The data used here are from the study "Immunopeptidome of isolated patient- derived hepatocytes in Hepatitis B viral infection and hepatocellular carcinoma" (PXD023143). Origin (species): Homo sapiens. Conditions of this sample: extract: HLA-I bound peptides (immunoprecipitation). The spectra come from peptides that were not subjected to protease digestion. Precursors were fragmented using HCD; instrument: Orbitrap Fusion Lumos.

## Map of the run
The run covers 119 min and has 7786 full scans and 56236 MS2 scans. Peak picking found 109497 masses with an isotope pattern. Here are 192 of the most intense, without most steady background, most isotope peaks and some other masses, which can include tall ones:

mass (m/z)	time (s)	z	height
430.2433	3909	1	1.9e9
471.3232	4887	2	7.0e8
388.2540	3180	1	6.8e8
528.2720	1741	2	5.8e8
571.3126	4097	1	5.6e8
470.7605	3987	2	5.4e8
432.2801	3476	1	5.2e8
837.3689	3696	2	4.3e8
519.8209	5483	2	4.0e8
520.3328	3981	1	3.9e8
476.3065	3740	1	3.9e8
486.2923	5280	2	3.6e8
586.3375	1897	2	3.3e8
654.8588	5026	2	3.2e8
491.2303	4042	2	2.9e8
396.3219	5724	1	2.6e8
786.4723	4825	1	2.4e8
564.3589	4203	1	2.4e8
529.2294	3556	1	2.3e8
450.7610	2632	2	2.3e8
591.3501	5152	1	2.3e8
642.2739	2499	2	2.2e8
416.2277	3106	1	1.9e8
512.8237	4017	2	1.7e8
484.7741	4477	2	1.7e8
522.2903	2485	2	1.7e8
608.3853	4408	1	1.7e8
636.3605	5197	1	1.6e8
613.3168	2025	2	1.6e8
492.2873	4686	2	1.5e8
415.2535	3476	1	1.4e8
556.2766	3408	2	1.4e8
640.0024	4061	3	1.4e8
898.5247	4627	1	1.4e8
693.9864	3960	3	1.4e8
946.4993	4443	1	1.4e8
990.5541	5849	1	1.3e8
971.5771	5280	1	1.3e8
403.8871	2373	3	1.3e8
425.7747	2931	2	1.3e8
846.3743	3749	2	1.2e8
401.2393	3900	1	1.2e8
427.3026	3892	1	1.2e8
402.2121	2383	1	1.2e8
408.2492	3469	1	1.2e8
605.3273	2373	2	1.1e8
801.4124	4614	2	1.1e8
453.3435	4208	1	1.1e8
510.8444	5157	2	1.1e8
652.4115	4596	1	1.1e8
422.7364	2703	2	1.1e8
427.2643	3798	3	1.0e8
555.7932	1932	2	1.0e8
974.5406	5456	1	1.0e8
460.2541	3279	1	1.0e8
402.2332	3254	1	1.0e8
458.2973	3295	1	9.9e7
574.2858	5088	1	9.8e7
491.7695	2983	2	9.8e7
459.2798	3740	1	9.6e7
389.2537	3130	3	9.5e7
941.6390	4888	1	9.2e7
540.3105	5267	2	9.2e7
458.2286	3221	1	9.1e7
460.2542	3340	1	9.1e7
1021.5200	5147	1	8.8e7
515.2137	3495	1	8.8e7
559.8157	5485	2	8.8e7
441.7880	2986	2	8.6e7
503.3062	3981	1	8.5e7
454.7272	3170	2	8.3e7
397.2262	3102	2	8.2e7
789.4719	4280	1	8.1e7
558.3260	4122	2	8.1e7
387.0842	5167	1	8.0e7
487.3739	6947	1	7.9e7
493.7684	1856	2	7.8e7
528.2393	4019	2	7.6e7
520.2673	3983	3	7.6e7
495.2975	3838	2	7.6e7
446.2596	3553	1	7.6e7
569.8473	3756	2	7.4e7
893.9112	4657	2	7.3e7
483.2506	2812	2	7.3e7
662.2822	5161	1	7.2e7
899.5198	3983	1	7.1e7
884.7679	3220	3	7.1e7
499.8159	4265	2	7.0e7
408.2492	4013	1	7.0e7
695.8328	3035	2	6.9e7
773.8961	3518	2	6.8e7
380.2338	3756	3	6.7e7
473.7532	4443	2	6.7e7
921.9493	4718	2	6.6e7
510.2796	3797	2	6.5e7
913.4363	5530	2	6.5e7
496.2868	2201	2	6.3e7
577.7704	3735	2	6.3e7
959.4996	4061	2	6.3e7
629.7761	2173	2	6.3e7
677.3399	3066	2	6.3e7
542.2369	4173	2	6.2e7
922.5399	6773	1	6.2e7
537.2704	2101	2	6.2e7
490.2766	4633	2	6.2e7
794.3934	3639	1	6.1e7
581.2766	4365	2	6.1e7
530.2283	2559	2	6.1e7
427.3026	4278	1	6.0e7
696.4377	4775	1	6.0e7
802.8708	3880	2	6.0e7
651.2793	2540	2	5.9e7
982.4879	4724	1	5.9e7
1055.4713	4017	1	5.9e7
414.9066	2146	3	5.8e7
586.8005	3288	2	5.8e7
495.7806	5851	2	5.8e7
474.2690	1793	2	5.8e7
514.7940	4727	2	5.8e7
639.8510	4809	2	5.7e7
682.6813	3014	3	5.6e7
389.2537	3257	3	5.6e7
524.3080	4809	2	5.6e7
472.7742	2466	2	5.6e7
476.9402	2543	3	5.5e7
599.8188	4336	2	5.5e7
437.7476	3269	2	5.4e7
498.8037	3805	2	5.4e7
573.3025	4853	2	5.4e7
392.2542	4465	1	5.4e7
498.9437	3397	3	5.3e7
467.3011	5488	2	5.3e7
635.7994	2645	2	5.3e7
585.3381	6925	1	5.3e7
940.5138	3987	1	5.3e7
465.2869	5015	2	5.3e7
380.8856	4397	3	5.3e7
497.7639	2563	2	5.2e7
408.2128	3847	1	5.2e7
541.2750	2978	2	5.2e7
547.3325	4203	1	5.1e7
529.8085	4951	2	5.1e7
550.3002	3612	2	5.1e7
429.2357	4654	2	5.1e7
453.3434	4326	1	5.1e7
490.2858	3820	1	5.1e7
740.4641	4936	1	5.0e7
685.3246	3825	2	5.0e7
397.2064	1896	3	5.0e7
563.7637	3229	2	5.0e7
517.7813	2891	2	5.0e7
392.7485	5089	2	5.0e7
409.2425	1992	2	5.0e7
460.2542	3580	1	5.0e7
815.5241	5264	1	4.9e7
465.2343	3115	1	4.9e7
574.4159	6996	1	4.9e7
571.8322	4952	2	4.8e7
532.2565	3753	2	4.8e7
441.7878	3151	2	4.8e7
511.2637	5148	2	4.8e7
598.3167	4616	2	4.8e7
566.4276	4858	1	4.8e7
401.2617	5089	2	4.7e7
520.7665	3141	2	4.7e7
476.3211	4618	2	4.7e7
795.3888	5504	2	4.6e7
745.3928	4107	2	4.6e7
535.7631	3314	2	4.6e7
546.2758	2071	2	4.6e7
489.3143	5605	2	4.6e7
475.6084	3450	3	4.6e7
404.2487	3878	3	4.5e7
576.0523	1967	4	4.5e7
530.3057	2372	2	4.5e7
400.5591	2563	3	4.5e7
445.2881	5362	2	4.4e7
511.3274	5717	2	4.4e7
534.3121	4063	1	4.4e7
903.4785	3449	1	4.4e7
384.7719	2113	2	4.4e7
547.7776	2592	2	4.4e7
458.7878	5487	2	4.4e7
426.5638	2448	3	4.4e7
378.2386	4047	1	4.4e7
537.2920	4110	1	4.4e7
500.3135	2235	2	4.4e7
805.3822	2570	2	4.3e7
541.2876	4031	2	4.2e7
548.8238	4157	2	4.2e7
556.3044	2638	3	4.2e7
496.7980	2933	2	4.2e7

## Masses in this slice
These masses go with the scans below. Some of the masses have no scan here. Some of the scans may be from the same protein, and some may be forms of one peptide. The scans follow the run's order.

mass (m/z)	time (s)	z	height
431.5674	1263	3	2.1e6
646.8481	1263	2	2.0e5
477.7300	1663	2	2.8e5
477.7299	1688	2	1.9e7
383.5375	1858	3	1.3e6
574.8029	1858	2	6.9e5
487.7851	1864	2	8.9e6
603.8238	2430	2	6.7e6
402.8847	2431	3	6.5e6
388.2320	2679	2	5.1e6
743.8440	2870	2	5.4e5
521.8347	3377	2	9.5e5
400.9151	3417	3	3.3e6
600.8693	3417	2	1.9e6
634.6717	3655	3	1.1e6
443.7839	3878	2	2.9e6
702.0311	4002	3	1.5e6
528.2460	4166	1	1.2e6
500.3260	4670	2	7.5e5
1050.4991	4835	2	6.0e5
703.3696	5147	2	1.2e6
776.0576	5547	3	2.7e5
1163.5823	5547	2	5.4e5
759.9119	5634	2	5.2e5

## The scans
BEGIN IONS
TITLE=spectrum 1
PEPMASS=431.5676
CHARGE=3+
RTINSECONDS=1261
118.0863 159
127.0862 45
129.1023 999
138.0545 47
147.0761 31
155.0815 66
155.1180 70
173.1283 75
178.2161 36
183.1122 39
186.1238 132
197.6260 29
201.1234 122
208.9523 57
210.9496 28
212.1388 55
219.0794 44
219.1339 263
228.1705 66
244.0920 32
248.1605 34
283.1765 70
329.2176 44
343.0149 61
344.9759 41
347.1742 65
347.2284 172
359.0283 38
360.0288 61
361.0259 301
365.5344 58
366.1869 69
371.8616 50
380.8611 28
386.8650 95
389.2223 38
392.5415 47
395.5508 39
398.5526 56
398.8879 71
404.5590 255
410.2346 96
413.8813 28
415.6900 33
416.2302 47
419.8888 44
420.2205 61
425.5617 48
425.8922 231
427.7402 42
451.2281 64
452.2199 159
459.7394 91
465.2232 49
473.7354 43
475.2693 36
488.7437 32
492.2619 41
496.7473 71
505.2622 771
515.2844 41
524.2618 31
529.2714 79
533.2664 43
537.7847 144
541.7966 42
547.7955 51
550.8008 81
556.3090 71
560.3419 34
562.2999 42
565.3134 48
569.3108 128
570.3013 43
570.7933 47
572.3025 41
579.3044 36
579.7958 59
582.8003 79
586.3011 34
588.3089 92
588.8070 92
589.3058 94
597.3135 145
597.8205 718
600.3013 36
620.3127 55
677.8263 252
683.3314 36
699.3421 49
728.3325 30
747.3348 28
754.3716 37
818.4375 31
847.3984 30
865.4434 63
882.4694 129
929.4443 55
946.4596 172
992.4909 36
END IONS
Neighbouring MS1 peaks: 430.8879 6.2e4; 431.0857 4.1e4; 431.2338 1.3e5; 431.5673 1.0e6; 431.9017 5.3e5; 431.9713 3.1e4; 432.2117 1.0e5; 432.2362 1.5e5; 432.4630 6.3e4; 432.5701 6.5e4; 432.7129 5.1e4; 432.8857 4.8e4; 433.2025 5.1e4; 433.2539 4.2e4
Peak assignments:
118.0863 → y1 +V
219.1339 → y2 +T
347.2284 → y3 +K
560.3419 → y5 +NV
582.8003 → y10(2+)
347.1742 → b3 +KAM(ox)
475.2693 → b4 +K
847.3984 → b7 +EEN
946.4596 → b8 +V
473.7354 → b8(2+)
537.7847 → b9(2+) +K
588.3089 → b10(2+) +T
201.1234 → y2-H2O
329.2176 → y3-H2O
550.8008 → y10-CH4SO(2+)
183.1122 → b2-NH3
283.1765 → b3-CH4SO
586.3011 → b5-H2O
415.6900 → b7-NH3(2+)
882.4694 → b8-CH4SO
929.4443 → b8-NH3
465.2232 → b8-NH3(2+)
529.2714 → b9-NH3(2+)
579.3044 → b10-H2O(2+)
579.7958 → b10-NH3(2+)
410.2346 → parent-CH4SO(3+)
425.5617 → parent-H2O(3+)
425.8922 → parent-NH3(3+)
588.8070 → b10(2+) iso1
589.3058 → b10(2+) iso2
Rank 1: KAM(ox)KEENVKTV 99%

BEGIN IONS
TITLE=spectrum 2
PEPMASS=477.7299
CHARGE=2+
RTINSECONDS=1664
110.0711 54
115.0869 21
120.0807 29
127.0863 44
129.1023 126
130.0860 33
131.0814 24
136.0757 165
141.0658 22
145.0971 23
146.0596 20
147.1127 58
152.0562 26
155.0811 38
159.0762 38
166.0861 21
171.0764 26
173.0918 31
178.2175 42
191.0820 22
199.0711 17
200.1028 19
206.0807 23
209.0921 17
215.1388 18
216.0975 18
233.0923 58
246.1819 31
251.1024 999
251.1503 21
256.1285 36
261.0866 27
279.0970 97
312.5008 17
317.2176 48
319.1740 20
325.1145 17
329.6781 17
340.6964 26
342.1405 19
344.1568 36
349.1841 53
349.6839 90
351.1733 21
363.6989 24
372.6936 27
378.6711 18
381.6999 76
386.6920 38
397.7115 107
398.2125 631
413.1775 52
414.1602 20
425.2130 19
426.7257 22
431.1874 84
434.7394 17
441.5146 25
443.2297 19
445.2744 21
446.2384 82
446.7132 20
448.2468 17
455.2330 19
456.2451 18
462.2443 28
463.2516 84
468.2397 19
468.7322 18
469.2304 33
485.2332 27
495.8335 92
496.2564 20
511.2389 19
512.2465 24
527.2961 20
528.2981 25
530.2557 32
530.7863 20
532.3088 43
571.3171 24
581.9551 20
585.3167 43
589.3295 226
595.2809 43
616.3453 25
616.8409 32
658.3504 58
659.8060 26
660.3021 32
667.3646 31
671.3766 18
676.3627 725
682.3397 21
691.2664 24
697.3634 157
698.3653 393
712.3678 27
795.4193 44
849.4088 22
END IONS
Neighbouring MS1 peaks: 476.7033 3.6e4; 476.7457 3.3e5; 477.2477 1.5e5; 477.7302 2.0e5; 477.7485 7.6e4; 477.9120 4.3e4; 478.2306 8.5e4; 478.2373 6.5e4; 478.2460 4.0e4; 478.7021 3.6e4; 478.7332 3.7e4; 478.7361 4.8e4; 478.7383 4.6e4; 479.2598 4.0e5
Peak assignments:
147.1127 → y1 +K
246.1819 → y2 +V
317.2176 → y3 +A
445.2744 → y4 +Q
532.3088 → y5 +S
589.3295 → y6 +G
676.3627 → y7 +S
279.0970 → b2 +DY
129.1023 → y1-H2O
130.0860 → y1-NH3
571.3171 → y6-H2O
658.3504 → y7-H2O
329.6781 → y7-H2O(2+)
261.0866 → b2-H2O
691.2664 → b7-H2O
251.1024 → a2
200.1028 → QA internal
216.0975 → SQ internal
344.1568 → GSQA internal
136.0757 → Imm-Y
Rank 1: DYSGSQAVK 99%

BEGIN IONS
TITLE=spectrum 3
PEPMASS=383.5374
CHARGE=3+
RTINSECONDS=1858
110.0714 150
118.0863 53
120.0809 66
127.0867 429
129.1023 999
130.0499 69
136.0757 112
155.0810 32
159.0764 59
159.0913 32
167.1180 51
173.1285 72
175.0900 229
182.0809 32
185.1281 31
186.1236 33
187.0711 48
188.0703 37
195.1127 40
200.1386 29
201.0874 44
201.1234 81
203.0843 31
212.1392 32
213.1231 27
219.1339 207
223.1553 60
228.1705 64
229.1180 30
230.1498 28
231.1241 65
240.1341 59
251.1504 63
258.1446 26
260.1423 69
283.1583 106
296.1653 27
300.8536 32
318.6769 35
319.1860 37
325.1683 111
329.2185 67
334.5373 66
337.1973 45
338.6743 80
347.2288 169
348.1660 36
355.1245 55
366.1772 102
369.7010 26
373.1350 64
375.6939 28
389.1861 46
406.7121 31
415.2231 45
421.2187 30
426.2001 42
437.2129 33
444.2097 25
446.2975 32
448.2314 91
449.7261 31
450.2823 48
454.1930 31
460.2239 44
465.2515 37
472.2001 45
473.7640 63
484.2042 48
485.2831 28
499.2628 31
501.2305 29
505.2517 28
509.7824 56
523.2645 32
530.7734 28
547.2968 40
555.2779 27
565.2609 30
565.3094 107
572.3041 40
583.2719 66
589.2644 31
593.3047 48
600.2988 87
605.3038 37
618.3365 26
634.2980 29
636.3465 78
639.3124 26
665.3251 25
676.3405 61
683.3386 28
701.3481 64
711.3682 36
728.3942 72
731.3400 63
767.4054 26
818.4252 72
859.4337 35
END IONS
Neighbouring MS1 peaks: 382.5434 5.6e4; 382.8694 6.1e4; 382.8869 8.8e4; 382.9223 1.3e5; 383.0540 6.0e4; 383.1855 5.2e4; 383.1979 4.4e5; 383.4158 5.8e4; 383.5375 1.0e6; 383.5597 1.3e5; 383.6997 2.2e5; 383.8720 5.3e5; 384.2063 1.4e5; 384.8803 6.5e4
Against scan 1, the neutral mass is about 144.09 Da lighter. Shared peaks include that scan's y1, y2 and y3. Moved by the same mass: that scan's b3 to 203.0843 (b2 here).
Peak assignments:
118.0863 → y1 +V
219.1339 → y2 +T
347.2288 → y3 +K
446.2975 → y4 +V
818.4252 → y7 +EEN
473.7640 → y8(2+) +K
203.0843 → b2 +AM
460.2239 → b4 +KE
589.2644 → b5 +E
201.1234 → y2-H2O
329.2185 → y3-H2O
465.2515 → y8-NH3(2+)
530.7734 → y9-NH3(2+)
175.0900 → a2
Rank 1: AMKEENVKTV 99%

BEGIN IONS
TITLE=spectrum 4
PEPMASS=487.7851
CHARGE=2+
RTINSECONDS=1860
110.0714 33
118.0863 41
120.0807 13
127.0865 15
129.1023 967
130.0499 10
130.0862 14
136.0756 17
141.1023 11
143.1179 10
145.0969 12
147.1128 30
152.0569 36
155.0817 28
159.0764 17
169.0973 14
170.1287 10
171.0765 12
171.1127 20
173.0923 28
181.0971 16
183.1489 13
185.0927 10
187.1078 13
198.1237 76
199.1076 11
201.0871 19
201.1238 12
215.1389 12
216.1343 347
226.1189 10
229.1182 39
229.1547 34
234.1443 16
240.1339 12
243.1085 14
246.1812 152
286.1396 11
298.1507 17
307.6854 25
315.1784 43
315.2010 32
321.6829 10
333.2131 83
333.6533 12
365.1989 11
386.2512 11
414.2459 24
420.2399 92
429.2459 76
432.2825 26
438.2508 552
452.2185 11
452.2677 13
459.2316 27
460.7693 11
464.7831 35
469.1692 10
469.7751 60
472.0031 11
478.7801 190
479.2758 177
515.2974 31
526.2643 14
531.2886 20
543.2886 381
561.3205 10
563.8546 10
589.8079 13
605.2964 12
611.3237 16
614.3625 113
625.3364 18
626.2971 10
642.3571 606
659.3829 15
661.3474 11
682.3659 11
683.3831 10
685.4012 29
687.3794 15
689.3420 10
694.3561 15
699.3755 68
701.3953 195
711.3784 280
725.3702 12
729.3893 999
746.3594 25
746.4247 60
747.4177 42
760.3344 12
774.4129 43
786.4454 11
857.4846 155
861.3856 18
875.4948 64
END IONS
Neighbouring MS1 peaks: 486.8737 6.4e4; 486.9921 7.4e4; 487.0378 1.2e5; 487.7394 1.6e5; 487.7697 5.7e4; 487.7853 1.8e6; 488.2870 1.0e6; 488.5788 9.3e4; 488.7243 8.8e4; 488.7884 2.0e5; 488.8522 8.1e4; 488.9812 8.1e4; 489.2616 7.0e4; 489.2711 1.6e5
Peak assignments:
118.0863 → y1 +V
246.1812 → y2 +K
333.2131 → y3 +S
432.2825 → y4 +V
561.3205 → y5 +E
452.2677 → y8(2+) +SRV
159.0764 → b2 +AS
315.1784 → b3 +R
414.2459 → b4 +V
543.2886 → b5 +E
642.3571 → b6 +V
321.6829 → b6(2+)
729.3893 → b7 +S
365.1989 → b7(2+)
857.4846 → b8 +K
429.2459 → b8(2+)
229.1547 → y2-NH3
315.2010 → y3-H2O
298.1507 → b3-NH3
526.2643 → b5-NH3
625.3364 → b6-NH3
711.3784 → b7-H2O
420.2399 → b8-H2O(2+)
386.2512 → a4
515.2974 → a5
614.3625 → a6
701.3953 → a7
478.7801 → parent-H2O(2+)
479.2758 → parent-NH3(2+)
169.0973 → VS-H2O internal
187.1078 → VS internal
198.1237 → SK-H2O internal
201.1238 → VE-CO internal
216.1343 → SK internal
229.1182 → VE internal
Rank 1: ASRVEVSKV 99%

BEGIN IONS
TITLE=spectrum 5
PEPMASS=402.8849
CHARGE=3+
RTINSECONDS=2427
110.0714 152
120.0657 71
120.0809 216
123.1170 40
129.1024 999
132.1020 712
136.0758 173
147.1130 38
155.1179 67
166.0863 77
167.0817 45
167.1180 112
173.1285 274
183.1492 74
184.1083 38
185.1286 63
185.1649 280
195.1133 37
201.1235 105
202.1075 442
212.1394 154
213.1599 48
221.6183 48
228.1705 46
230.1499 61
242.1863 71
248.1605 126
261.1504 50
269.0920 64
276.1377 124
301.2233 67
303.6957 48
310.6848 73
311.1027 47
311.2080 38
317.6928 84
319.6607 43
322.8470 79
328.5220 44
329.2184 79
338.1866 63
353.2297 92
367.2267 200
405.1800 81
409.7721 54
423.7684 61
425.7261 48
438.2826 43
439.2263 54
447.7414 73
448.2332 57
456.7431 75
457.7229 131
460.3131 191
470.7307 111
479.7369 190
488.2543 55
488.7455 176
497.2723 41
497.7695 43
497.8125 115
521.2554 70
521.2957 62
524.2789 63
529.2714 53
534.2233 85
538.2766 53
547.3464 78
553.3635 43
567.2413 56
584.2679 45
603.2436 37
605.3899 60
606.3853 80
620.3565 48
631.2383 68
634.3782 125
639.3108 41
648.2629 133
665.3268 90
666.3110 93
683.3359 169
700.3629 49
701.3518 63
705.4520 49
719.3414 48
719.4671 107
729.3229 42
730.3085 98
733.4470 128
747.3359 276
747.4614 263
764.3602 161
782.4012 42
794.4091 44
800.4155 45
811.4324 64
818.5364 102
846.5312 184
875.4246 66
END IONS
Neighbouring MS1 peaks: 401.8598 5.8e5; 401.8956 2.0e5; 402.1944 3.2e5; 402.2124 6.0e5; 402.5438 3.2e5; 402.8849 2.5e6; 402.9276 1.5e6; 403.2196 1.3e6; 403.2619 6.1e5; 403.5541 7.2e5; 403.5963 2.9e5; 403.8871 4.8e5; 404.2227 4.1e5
Peak assignments:
132.1020 → y1 +L
460.3131 → y4 +KTV
276.1377 → b2 +M(ox)K
405.1800 → b3 +E
534.2233 → b4 +E
648.2629 → b5 +N
747.3359 → b6 +V
875.4246 → b7 +K
488.7455 → b8(2+) +T
538.2766 → b9(2+) +V
213.1599 → y2-H2O
521.2957 → y9-H2O(2+)
212.1394 → b2-CH4SO
584.2679 → b5-CH4SO
631.2383 → b5-NH3
683.3359 → b6-CH4SO
729.3229 → b6-H2O
730.3085 → b6-NH3
811.4324 → b7-CH4SO
479.7369 → b8-H2O(2+)
529.2714 → b9-H2O(2+)
719.3414 → a6
311.2080 → VKT-H2O internal
329.2184 → VKT internal
Rank 1: M(ox)KEENVKTVL 99%

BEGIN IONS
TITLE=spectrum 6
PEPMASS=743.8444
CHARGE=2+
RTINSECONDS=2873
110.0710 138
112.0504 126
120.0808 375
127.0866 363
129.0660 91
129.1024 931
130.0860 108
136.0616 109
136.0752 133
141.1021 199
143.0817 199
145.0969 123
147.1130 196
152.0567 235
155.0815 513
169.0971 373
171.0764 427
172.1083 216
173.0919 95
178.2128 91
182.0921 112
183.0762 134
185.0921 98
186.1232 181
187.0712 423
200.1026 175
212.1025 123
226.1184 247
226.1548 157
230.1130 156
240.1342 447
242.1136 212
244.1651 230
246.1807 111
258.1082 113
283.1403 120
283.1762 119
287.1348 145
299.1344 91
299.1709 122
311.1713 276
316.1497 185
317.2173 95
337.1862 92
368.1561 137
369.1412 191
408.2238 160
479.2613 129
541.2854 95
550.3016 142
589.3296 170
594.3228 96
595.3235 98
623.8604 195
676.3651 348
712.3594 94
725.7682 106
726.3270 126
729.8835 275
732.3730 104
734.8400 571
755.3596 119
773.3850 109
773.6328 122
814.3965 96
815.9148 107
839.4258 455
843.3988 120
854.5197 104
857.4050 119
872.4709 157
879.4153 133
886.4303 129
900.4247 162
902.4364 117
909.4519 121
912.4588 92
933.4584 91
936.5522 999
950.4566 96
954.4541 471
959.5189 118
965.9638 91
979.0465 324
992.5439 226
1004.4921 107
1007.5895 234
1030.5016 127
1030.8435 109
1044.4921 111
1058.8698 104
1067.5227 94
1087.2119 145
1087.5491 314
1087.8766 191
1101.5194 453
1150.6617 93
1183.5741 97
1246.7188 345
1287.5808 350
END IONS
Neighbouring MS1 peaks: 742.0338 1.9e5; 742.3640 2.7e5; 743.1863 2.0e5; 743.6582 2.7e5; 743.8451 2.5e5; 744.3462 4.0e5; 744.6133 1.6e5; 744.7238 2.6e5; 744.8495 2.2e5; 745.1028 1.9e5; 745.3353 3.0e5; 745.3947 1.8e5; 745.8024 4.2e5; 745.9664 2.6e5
Against scan 2, this peptide measures about 532.23 Da heavier. Shared peaks include that scan's y1, y2, y3, y6 and y7.
Peak assignments:
147.1130 → y1 +K
246.1807 → y2 +V
317.2173 → y3 +A
589.3296 → y6 +GSQ
676.3651 → y7 +S
839.4258 → y8 +Y
954.4541 → y9 +D
1101.5194 → y10 +F
1287.5808 → y12 +GE
200.1026 → b2 +QA
129.1024 → y1-H2O
130.0860 → y1-NH3
182.0921 → b2-H2O
183.0762 → b2-NH3
368.1561 → b4-H2O
369.1412 → b4-NH3
172.1083 → a2
734.8400 → parent-H2O(2+)
258.1082 → AGE internal
287.1348 → SQA internal
299.1709 → QAV internal
120.0808 → Imm-F
136.0752 → Imm-Y
Rank 1: QAGEFDYSGSQAVK 99%

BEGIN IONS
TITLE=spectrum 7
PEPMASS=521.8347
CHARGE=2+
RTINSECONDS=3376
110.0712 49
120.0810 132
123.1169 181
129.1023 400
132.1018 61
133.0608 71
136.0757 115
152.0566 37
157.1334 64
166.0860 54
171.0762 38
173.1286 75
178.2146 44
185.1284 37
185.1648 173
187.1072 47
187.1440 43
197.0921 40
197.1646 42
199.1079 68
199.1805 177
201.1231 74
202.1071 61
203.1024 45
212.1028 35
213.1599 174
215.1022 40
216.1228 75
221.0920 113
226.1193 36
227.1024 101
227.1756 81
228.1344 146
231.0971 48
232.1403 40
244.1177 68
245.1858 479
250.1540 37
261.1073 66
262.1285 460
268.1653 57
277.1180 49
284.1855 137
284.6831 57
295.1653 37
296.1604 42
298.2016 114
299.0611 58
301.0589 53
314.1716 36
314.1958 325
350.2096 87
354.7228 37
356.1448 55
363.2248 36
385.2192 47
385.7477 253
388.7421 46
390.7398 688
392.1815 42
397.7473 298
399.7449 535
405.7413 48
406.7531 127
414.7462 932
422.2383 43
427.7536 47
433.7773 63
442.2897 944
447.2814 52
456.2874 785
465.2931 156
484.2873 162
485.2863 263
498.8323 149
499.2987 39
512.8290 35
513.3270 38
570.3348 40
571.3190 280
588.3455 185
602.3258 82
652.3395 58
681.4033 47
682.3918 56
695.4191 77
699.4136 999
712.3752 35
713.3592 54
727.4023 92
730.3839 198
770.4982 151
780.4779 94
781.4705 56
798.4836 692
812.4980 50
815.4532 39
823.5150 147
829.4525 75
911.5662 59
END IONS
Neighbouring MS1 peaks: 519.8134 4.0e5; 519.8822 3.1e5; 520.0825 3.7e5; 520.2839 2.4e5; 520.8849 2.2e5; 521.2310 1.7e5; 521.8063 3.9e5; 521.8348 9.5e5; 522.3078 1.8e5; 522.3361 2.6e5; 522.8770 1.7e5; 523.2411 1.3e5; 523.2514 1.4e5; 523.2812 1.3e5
Peak assignments:
132.1018 → y1 +I
245.1858 → y2 +L
385.2192 → b3 +RVE
484.2873 → b4 +V
571.3190 → b5 +S
699.4136 → b6 +K
350.2096 → b6(2+)
798.4836 → b7 +V
399.7449 → b7(2+)
911.5662 → b8 +L
456.2874 → b8(2+)
227.1756 → y2-H2O
681.4033 → b6-H2O
682.3918 → b6-NH3
780.4779 → b7-H2O
390.7398 → b7-H2O(2+)
447.2814 → b8-H2O(2+)
512.8290 → parent-H2O(2+)
513.3270 → parent-H2O(2+) iso1
Rank 1: RVEVSKVLI 98%

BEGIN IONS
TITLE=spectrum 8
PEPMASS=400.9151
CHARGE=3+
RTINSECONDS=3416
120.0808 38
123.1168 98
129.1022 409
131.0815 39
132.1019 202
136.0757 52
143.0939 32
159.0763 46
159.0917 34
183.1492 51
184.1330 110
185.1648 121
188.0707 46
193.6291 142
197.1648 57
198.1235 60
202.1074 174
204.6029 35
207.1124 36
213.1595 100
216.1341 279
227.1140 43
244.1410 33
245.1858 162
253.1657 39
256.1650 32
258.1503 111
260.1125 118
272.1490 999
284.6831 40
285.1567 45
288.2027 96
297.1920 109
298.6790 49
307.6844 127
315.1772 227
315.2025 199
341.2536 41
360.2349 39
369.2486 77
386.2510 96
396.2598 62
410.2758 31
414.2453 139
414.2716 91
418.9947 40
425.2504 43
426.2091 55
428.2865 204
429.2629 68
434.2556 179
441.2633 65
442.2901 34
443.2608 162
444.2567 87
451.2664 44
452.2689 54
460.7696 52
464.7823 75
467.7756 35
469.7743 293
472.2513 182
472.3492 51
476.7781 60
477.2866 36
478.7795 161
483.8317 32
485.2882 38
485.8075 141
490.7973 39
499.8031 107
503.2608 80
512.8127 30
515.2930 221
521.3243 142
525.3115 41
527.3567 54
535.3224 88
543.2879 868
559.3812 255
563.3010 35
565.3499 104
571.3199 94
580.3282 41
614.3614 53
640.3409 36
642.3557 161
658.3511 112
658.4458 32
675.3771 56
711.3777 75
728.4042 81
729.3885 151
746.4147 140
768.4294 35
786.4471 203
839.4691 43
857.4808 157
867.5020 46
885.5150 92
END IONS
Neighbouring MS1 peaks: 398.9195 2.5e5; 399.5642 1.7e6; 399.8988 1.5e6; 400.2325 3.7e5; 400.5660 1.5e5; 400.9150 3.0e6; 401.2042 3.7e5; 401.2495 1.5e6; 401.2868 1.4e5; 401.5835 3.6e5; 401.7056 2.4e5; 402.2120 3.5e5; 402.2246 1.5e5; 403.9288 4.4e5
Compared with scan 7, this peptide measures about 158.07 Da heavier. The peaks in common include scan 7's y1 and y2. Shifted by that mass, divided by the ion's charge: that scan's b3 to 543.2879 (b5 here), b4 to 642.3557 (b6 here), b5 to 729.3885 (b7 here), b6 to 857.4808 (b8 here), b7(2+) to 478.7795 (b9(2+) here).
Peak assignments:
132.1019 → y1 +I
245.1858 → y2 +L
472.3492 → y4 +KV
559.3812 → y5 +S
658.4458 → y6 +V
565.3499 → y10(2+)
159.0763 → b2 +AS
315.1772 → b3 +R
414.2453 → b4 +V
543.2879 → b5 +E
272.1490 → b5(2+)
642.3557 → b6 +V
729.3885 → b7 +S
857.4808 → b8 +K
478.7795 → b9(2+) +V
535.3224 → b10(2+) +L
711.3777 → b7-H2O
839.4691 → b8-H2O
469.7743 → b9-H2O(2+)
131.0815 → a2
386.2510 → a4
515.2930 → a5
614.3614 → a6
297.1920 → VSK-H2O internal
315.2025 → VSK internal
341.2536 → KVL internal
414.2716 → VSKV internal
428.2865 → SKVL internal
472.2513 → SRVE internal
Rank 1: ASRVEVSKVLI 99%

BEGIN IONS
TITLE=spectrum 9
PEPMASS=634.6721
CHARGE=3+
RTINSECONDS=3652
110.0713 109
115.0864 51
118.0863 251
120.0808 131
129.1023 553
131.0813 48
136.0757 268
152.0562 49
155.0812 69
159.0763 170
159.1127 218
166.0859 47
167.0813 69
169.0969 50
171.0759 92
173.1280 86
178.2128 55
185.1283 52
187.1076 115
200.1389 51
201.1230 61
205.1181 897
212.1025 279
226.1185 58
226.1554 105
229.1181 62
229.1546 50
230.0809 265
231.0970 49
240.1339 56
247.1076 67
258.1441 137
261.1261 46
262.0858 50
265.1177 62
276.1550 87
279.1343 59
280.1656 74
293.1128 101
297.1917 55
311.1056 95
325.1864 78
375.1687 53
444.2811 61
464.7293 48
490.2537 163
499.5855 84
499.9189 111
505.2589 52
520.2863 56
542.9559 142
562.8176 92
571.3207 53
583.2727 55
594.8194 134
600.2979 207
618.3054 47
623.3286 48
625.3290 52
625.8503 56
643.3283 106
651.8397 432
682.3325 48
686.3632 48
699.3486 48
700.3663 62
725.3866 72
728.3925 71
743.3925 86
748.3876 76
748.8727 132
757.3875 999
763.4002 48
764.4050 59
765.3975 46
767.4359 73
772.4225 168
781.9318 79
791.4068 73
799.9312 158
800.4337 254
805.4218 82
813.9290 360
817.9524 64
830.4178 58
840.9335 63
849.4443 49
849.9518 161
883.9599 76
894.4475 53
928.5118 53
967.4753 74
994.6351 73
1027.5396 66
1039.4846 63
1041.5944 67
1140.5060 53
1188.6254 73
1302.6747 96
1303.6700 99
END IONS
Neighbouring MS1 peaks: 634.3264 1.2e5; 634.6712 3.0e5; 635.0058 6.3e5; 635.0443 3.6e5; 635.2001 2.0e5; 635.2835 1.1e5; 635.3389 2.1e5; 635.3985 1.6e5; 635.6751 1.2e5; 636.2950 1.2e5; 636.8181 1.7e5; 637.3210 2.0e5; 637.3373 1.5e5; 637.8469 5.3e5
Peak assignments:
118.0863 → y1 +V
205.1181 → y2 +S
276.1550 → y3 +A
258.1441 → b2 +KE
600.2979 → b5 +ENV
728.3925 → b6 +K
928.5118 → b8 +TV
1041.5944 → b9 +L
1188.6254 → b10 +M(ox)
594.8194 → b10(2+)
1302.6747 → b11 +N
651.8397 → b11(2+)
700.3663 → b12(2+) +P
757.3875 → b13(2+) +N
813.9290 → b14(2+) +I
849.4443 → b15(2+) +A
187.1076 → y2-H2O
240.1339 → b2-H2O
583.2727 → b5-NH3
643.3283 → b11-NH3(2+)
748.3876 → b13-H2O(2+)
748.8727 → b13-NH3(2+)
805.4218 → b14-NH3(2+)
840.9335 → b15-NH3(2+)
883.9599 → b16-H2O(2+)
131.0813 → AS-CO internal
159.0763 → AS internal
173.1280 → TV-CO internal
185.1283 → IA internal
201.1230 → TV internal
212.1025 → NP internal
261.1261 → LM(ox) internal
262.0858 → M(ox)N internal
325.1864 → PNI internal
375.1687 → LM(ox)N internal
1303.6700 → b11 iso1
Rank 1: KEENVKTVLM(ox)NPNIASV 99%

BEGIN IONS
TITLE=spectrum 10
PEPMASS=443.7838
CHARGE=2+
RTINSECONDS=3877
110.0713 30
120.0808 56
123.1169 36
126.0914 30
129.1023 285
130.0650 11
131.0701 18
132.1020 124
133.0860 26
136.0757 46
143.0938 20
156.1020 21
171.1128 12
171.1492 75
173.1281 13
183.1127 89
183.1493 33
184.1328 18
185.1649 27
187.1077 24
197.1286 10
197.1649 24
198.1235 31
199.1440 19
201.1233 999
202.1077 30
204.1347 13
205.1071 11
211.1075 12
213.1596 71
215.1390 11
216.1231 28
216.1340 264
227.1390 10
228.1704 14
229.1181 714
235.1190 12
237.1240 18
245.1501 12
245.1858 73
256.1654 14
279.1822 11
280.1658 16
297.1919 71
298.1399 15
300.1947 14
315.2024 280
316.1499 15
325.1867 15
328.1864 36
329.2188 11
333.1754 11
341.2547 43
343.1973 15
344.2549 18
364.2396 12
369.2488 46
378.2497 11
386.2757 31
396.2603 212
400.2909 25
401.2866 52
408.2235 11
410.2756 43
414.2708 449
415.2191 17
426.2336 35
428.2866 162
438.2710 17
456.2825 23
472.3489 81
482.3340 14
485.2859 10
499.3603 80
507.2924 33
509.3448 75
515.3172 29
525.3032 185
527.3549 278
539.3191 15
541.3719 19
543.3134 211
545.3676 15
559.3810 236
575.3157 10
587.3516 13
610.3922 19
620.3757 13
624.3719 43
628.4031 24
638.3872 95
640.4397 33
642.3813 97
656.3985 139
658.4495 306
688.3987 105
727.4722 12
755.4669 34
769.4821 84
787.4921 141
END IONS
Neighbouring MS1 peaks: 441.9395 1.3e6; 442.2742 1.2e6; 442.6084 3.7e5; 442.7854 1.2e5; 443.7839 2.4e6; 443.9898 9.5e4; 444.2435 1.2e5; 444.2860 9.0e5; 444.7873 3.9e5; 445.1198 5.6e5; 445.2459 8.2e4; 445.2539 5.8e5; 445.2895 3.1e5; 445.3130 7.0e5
Compared with scan 7, the neutral mass is about 156.10 Da lighter. Recurring here: scan 7's y1 and y2. Shifted by that mass: scan 7's b3 to 229.1181 (b2 here), b4 to 328.1864 (b3 here), b5 to 415.2191 (b4 here), b6 to 543.3134 (b5 here), b7 to 642.3813 (b6 here).
Peak assignments:
132.1020 → y1 +I
245.1858 → y2 +L
344.2549 → y3 +V
472.3489 → y4 +K
559.3810 → y5 +S
658.4495 → y6 +V
787.4921 → y7 +E
229.1181 → b2 +VE
328.1864 → b3 +V
415.2191 → b4 +S
543.3134 → b5 +K
642.3813 → b6 +V
755.4669 → b7 +L
541.3719 → y5-H2O
640.4397 → y6-H2O
769.4821 → y7-H2O
211.1075 → b2-H2O
525.3032 → b5-H2O
624.3719 → b6-H2O
201.1233 → a2
300.1947 → a3
515.3172 → a5
727.4722 → a7
185.1649 → VL-CO internal
187.1077 → VS internal
198.1235 → SK-H2O internal
213.1596 → VL internal
216.1340 → SK internal
228.1704 → KV internal
297.1919 → VSK-H2O internal
298.1399 → EVS-H2O internal
315.2024 → VSK internal
316.1499 → EVS internal
341.2547 → KVL internal
414.2708 → VSKV internal
428.2866 → SKVL internal
Rank 1: VEVSKVLI 99%

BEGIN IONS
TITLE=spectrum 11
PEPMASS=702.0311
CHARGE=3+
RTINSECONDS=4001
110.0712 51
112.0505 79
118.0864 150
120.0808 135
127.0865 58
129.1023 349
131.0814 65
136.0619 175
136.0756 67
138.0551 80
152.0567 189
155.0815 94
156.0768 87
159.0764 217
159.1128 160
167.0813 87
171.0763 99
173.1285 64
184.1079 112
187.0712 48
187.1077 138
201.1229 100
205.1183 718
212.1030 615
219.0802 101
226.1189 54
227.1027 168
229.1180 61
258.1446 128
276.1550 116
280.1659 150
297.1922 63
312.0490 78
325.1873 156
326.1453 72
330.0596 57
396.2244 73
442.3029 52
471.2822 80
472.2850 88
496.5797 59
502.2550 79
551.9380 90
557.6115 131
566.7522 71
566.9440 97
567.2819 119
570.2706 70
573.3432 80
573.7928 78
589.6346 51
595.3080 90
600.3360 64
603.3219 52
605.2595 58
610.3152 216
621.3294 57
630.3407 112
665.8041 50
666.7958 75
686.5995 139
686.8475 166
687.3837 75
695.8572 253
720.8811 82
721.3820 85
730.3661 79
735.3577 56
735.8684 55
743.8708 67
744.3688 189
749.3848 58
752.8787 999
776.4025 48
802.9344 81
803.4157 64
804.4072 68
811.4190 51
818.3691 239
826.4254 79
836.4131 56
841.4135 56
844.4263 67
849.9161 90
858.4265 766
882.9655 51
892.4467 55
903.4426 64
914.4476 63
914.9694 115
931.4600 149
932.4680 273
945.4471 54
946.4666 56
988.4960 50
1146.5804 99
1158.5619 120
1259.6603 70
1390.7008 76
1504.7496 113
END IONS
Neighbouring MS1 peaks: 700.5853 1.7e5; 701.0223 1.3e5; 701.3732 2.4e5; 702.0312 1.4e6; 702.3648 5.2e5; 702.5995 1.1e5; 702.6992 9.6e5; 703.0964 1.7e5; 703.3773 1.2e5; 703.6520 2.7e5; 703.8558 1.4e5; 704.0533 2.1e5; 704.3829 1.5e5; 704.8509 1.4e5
Against scan 9, this peptide measures about 202.08 Da heavier. Shared peaks include that scan's y1, y2 and y3. Moved by the same mass, divided by the ion's charge: scan 9's b10 to 1390.7008 (b12 here), b10(2+) to 695.8572 (b12(2+) here), b11 to 1504.7496 (b13 here), b11(2+) to 752.8787 (b13(2+) here), b13(2+) to 858.4265 (b15(2+) here).
Peak assignments:
118.0864 → y1 +V
205.1183 → y2 +S
276.1550 → y3 +A
600.3360 → y6 +PNI
219.0802 → b2 +AM(ox)
605.2595 → b5 +KEE
818.3691 → b7 +NV
946.4666 → b8 +K
1146.5804 → b10 +TV
573.7928 → b10(2+)
1259.6603 → b11 +L
630.3407 → b11(2+)
1390.7008 → b12 +M
695.8572 → b12(2+)
1504.7496 → b13 +N
752.8787 → b13(2+)
858.4265 → b15(2+) +PN
914.9694 → b16(2+) +I
187.1077 → y2-H2O
258.1446 → y3-H2O
155.0815 → b2-CH4SO
621.3294 → b11-H2O(2+)
686.8475 → b12-H2O(2+)
743.8708 → b13-H2O(2+)
744.3688 → b13-NH3(2+)
849.9161 → b15-NH3(2+)
131.0814 → AS-CO internal
159.0764 → AS internal
173.1285 → TV-CO internal
184.1079 → NP-CO internal
201.1229 → TV internal
212.1030 → NP internal
325.1873 → PNI internal
326.1453 → NPN internal
396.2244 → PNIA internal
442.3029 → KTVL internal
Rank 1: AM(ox)KEENVKTVLMNPNIASV 99%

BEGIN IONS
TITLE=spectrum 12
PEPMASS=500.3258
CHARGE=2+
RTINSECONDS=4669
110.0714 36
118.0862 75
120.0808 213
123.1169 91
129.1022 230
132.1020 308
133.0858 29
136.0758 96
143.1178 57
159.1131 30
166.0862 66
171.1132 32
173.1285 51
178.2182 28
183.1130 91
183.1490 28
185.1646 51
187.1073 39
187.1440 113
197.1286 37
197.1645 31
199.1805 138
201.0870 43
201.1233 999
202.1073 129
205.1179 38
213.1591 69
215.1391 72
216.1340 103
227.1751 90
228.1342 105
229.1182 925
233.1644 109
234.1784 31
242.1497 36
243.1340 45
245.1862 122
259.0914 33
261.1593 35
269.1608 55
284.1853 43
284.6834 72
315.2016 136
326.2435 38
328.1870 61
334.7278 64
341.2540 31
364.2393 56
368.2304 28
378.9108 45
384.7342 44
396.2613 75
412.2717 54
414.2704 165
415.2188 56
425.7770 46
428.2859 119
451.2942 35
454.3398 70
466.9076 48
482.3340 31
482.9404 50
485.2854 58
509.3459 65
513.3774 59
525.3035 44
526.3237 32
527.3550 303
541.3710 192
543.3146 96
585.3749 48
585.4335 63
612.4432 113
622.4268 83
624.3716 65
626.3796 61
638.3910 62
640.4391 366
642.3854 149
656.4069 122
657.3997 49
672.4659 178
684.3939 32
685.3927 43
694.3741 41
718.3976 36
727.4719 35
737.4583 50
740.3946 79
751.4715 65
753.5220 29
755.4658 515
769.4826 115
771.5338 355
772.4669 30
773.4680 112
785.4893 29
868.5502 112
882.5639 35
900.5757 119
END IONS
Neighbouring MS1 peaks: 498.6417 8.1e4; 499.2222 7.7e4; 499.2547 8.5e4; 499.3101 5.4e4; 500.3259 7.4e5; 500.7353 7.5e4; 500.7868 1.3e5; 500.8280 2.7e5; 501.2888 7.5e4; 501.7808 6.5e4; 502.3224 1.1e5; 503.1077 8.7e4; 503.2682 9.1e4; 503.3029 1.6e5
Against scan 10, this peptide measures about 113.08 Da heavier. Recurring here: scan 10's b2, b3, b4, b5, b6, b7, y1 and y2. Shifted by that mass: that scan's y4 to 585.4335 (y5 here), y5 to 672.4659 (y6 here), y6 to 771.5338 (y7 here), y7 to 900.5757 (y8 here).
Peak assignments:
132.1020 → y1 +L
245.1862 → y2 +I
585.4335 → y5 +KVL
672.4659 → y6 +S
771.5338 → y7 +V
900.5757 → y8 +E
229.1182 → b2 +VE
328.1870 → b3 +V
415.2188 → b4 +S
543.3146 → b5 +K
642.3854 → b6 +V
755.4658 → b7 +L
868.5502 → b8 +I
227.1751 → y2-H2O
753.5220 → y7-H2O
882.5639 → y8-H2O
525.3035 → b5-H2O
624.3716 → b6-H2O
737.4583 → b7-H2O
425.7770 → b8-H2O(2+)
201.1233 → a2
727.4719 → a7
159.1131 → VS-CO internal
185.1646 → VL-CO internal
187.1073 → VS internal
213.1591 → VL internal
216.1340 → SK internal
315.2016 → VSK internal
326.2435 → VLI internal
341.2540 → KVL internal
414.2704 → VSKV internal
428.2859 → SKVL internal
454.3398 → KVLI internal
Rank 1: VEVSKVLIL 99%

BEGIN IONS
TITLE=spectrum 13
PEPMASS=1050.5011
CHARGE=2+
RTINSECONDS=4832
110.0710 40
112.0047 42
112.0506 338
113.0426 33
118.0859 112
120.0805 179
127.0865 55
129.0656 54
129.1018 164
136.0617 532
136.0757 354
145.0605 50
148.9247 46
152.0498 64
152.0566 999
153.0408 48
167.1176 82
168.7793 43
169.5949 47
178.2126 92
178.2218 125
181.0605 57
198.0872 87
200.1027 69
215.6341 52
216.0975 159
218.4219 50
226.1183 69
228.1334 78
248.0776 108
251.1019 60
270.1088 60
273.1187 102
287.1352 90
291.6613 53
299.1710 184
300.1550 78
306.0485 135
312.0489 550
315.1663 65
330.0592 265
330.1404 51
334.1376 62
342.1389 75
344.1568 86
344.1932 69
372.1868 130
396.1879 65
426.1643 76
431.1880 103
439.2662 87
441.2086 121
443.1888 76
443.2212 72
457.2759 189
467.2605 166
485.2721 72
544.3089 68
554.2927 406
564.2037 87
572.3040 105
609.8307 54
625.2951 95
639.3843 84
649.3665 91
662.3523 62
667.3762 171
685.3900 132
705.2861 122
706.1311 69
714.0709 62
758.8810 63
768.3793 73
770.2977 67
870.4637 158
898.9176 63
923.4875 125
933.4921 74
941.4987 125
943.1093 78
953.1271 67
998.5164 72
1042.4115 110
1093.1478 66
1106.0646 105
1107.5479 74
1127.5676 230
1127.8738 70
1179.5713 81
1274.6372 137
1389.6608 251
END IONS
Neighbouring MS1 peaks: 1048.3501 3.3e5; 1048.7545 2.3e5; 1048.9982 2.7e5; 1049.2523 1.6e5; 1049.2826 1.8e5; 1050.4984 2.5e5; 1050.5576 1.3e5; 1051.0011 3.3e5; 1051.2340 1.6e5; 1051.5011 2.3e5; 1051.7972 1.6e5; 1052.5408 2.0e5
Peak assignments:
118.0859 → y1 +V
315.1663 → b4
372.1868 → b5 +G
485.2721 → b6 +L
572.3040 → b7 +S
685.3900 → b8 +I
870.4637 → b10 +GQ
941.4987 → b11 +A
998.5164 → b12 +G
1127.5676 → b13 +E
1274.6372 → b14 +F
1389.6608 → b15 +D
299.1710 → y3-H2O
300.1550 → y3-NH3
443.2212 → y5-H2O
467.2605 → b6-H2O
554.2927 → b7-H2O
667.3762 → b8-H2O
923.4875 → b11-H2O
344.1932 → a5
457.2759 → a6
544.3089 → a7
228.1334 → GGL internal
273.1187 → GSQ internal
287.1352 → SQA internal
334.1376 → GEF internal
344.1568 → GSQA internal
426.1643 → FDY internal
120.0805 → Imm-F
136.0757 → Imm-Y
Rank 1: LGSGGLSIGQAGEFDYSGSQAV 99%

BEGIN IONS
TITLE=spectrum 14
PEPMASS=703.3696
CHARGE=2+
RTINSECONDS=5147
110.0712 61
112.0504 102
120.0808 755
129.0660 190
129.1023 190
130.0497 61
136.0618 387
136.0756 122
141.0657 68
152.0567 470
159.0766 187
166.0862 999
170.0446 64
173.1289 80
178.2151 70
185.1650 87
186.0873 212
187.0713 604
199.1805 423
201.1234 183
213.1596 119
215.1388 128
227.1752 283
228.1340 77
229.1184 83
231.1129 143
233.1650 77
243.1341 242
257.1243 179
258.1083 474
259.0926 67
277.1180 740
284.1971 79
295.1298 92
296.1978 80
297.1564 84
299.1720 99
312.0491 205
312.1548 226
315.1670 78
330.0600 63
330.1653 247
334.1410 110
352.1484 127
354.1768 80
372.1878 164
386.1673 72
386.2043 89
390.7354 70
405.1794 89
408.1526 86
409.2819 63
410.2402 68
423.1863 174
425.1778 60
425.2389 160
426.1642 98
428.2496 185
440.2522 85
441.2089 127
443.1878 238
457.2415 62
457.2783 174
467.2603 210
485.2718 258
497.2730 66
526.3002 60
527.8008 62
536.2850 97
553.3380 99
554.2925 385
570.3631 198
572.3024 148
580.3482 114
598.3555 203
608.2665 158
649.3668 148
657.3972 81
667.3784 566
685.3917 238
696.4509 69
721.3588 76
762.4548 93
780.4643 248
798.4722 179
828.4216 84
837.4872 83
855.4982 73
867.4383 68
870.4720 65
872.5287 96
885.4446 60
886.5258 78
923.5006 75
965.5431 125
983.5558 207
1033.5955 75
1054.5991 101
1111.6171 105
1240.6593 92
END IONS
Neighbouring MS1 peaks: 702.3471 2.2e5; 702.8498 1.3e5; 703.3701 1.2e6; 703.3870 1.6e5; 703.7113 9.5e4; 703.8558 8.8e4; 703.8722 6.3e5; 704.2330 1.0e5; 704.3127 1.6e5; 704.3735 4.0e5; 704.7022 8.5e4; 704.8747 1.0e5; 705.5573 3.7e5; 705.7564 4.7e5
Peak assignments:
166.0862 → y1 +F
295.1298 → y2 +E
352.1484 → y3 +G
423.1863 → y4 +A
608.2665 → y6 +GQ
721.3588 → y7 +I
227.1752 → b2 +IL
284.1971 → b3 +G
428.2496 → b5 +SG
485.2718 → b6 +G
598.3555 → b7 +L
685.3917 → b8 +S
798.4722 → b9 +I
855.4982 → b10 +G
983.5558 → b11 +Q
1054.5991 → b12 +A
1111.6171 → b13 +G
1240.6593 → b14 +E
277.1180 → y2-H2O
334.1410 → y3-H2O
405.1794 → y4-H2O
410.2402 → b5-H2O
467.2603 → b6-H2O
580.3482 → b7-H2O
667.3784 → b8-H2O
780.4643 → b9-H2O
837.4872 → b10-H2O
965.5431 → b11-H2O
199.1805 → a2
457.2783 → a6
570.3631 → a7
657.3972 → a8
129.0660 → AG internal
159.0766 → GE-CO internal
173.1289 → LS-CO internal
186.0873 → GQ internal
187.0713 → GE internal
201.1234 → LS internal
228.1340 → GGL internal
257.1243 → GQA internal
258.1083 → AGE internal
299.1720 → IGQ internal
315.1670 → LGSG internal
386.1673 → QAGE internal
386.2043 → SIGQ internal
120.0808 → Imm-F
Rank 1: ILGSGGLSIGQAGEF 99%

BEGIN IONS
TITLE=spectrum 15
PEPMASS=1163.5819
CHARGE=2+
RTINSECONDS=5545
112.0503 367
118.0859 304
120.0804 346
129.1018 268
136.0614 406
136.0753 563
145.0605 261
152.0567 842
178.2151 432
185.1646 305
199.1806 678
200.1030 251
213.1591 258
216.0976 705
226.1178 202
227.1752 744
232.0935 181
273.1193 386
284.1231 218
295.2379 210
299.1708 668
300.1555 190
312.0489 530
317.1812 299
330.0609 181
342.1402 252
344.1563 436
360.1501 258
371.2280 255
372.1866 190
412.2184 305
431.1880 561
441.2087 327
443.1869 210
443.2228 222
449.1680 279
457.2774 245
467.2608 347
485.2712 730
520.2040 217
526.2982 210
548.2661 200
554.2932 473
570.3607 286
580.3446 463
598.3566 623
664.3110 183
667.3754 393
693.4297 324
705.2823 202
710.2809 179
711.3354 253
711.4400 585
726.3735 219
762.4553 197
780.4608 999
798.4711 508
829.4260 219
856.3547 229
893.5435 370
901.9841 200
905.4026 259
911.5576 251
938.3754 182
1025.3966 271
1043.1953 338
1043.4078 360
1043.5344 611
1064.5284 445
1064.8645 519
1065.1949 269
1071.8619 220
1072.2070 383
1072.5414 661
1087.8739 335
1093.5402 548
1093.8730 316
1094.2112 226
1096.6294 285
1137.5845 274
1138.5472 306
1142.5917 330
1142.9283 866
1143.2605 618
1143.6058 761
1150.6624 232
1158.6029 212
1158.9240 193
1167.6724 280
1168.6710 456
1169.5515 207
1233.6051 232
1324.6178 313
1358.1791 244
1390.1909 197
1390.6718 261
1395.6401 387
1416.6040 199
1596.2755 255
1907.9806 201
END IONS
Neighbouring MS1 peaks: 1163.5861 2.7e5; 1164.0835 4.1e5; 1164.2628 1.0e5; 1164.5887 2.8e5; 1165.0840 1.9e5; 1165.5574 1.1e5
Against scan 13, the neutral mass is about 226.16 Da heavier. Shared peaks include that scan's y1. Shifted by that mass: that scan's b5 to 598.3566 (b7 here), b6 to 711.4400 (b8 here), b7 to 798.4711 (b9 here), b8 to 911.5576 (b10 here), b10 to 1096.6294 (b12 here).
Peak assignments:
118.0859 → y1 +V
317.1812 → y3 +QA
548.2661 → y6 +SGS
711.3354 → y7 +Y
227.1752 → b2 +LI
598.3566 → b7
711.4400 → b8 +L
798.4711 → b9 +S
911.5576 → b10 +I
1096.6294 → b12 +GQ
1167.6724 → b13 +A
299.1708 → y3-H2O
300.1555 → y3-NH3
443.2228 → y5-H2O
580.3446 → b7-H2O
693.4297 → b8-H2O
780.4608 → b9-H2O
893.5435 → b10-H2O
199.1806 → a2
570.3607 → a7
232.0935 → SGS internal
273.1193 → GSQ internal
344.1563 → GSQA internal
360.1501 → SGSQ internal
371.2280 → ILGS internal
449.1680 → GEFD internal
120.0804 → Imm-F
136.0753 → Imm-Y
Rank 1: LILGSGGLSIGQAGEFDYSGSQAV 90%

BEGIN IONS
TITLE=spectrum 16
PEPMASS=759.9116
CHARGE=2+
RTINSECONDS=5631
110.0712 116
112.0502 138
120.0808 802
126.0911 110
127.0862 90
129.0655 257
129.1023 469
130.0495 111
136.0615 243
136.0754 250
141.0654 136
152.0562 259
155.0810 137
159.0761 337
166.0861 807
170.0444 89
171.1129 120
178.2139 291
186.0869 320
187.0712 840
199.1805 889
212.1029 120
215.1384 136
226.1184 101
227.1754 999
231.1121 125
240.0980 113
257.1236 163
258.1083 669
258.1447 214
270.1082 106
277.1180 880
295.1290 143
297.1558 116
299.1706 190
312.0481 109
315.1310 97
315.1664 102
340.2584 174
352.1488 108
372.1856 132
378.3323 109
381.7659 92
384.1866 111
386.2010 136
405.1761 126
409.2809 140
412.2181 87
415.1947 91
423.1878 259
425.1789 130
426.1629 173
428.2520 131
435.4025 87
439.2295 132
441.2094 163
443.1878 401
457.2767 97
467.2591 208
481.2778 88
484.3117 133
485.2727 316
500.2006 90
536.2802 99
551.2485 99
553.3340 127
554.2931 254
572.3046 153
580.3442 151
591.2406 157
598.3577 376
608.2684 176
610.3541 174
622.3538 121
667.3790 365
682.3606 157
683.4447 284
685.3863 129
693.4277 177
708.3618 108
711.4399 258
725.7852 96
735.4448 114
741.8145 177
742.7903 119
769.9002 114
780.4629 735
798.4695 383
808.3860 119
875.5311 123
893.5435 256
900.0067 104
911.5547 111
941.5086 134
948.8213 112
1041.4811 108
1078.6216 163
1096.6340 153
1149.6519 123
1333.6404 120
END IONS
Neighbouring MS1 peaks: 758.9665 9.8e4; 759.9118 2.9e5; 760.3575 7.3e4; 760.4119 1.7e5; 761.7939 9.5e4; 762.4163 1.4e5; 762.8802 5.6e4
Against scan 14, the neutral mass is about 113.08 Da heavier. Shared peaks include scan 14's b2, y1, y2, y3, y4 and y6. Moved by the same mass: that scan's b6 to 598.3577 (b7 here), b7 to 711.4399 (b8 here), b8 to 798.4695 (b9 here), b9 to 911.5547 (b10 here), b11 to 1096.6340 (b12 here).
Peak assignments:
166.0861 → y1 +F
295.1290 → y2 +E
352.1488 → y3 +G
423.1878 → y4 +A
551.2485 → y5 +Q
608.2684 → y6 +G
808.3860 → y8 +SI
227.1754 → b2 +LI
340.2584 → b3 +L
484.3117 → b5 +GS
598.3577 → b7 +GG
711.4399 → b8 +L
798.4695 → b9 +S
911.5547 → b10 +I
1096.6340 → b12 +GQ
277.1180 → y2-H2O
405.1761 → y4-H2O
591.2406 → y6-NH3
580.3442 → b7-H2O
693.4277 → b8-H2O
780.4629 → b9-H2O
893.5435 → b10-H2O
1078.6216 → b12-H2O
1149.6519 → b13-H2O
199.1805 → a2
683.4447 → a8
129.0655 → AG internal
159.0761 → GE-CO internal
171.1129 → LG internal
186.0869 → GQ internal
187.0712 → GE internal
240.0980 → AGE-H2O internal
257.1236 → GQA internal
258.1083 → AGE internal
258.1447 → LGS internal
299.1706 → IGQ internal
315.1664 → LGSG internal
386.2010 → SIGQ internal
120.0808 → Imm-F
Rank 1: LILGSGGLSIGQAGEF 99%

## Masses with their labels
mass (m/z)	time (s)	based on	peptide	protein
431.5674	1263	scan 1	KAM(ox)KEENVKTV	CPS1
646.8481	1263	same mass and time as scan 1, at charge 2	KAM(ox)KEENVKTV	CPS1
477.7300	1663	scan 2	DYSGSQAVK	CPS1
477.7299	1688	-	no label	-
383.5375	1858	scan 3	AMKEENVKTV	CPS1
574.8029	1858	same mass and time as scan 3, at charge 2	AMKEENVKTV	CPS1
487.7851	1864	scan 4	ASRVEVSKV	CPS1
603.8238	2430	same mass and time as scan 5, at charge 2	M(ox)KEENVKTVL	CPS1
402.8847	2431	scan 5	M(ox)KEENVKTVL	CPS1
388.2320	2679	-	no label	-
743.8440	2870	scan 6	QAGEFDYSGSQAVK	CPS1
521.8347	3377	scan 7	RVEVSKVLI	CPS1
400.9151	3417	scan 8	ASRVEVSKVLI	CPS1
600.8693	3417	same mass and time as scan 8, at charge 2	ASRVEVSKVLI	CPS1
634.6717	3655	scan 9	KEENVKTVLM(ox)NPNIASV	CPS1
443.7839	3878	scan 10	VEVSKVLI	CPS1
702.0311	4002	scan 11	AM(ox)KEENVKTVLMNPNIASV	CPS1
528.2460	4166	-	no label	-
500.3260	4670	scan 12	VEVSKVLIL	CPS1
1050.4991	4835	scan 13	LGSGGLSIGQAGEFDYSGSQAV	CPS1
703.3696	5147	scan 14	ILGSGGLSIGQAGEF	CPS1 (or a close relative)
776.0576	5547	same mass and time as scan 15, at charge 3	LILGSGGLSIGQAGEFDYSGSQAV	CPS1
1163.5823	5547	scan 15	LILGSGGLSIGQAGEFDYSGSQAV	CPS1
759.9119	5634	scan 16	LILGSGGLSIGQAGEF	CPS1 (or a close relative)

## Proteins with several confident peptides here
- Scans 1, 2, 3, 4, 5, 6, 7, 8, 9, 10, 11, 12, 13, 14, 15 and 16: 16 peptides of Carbamoyl-phosphate synthase [ammonia], mitochondrial (CPS1, P31327). These scans cover residues 417-469 of its 1500 residues. 2 of the peptides could also come from a close relative.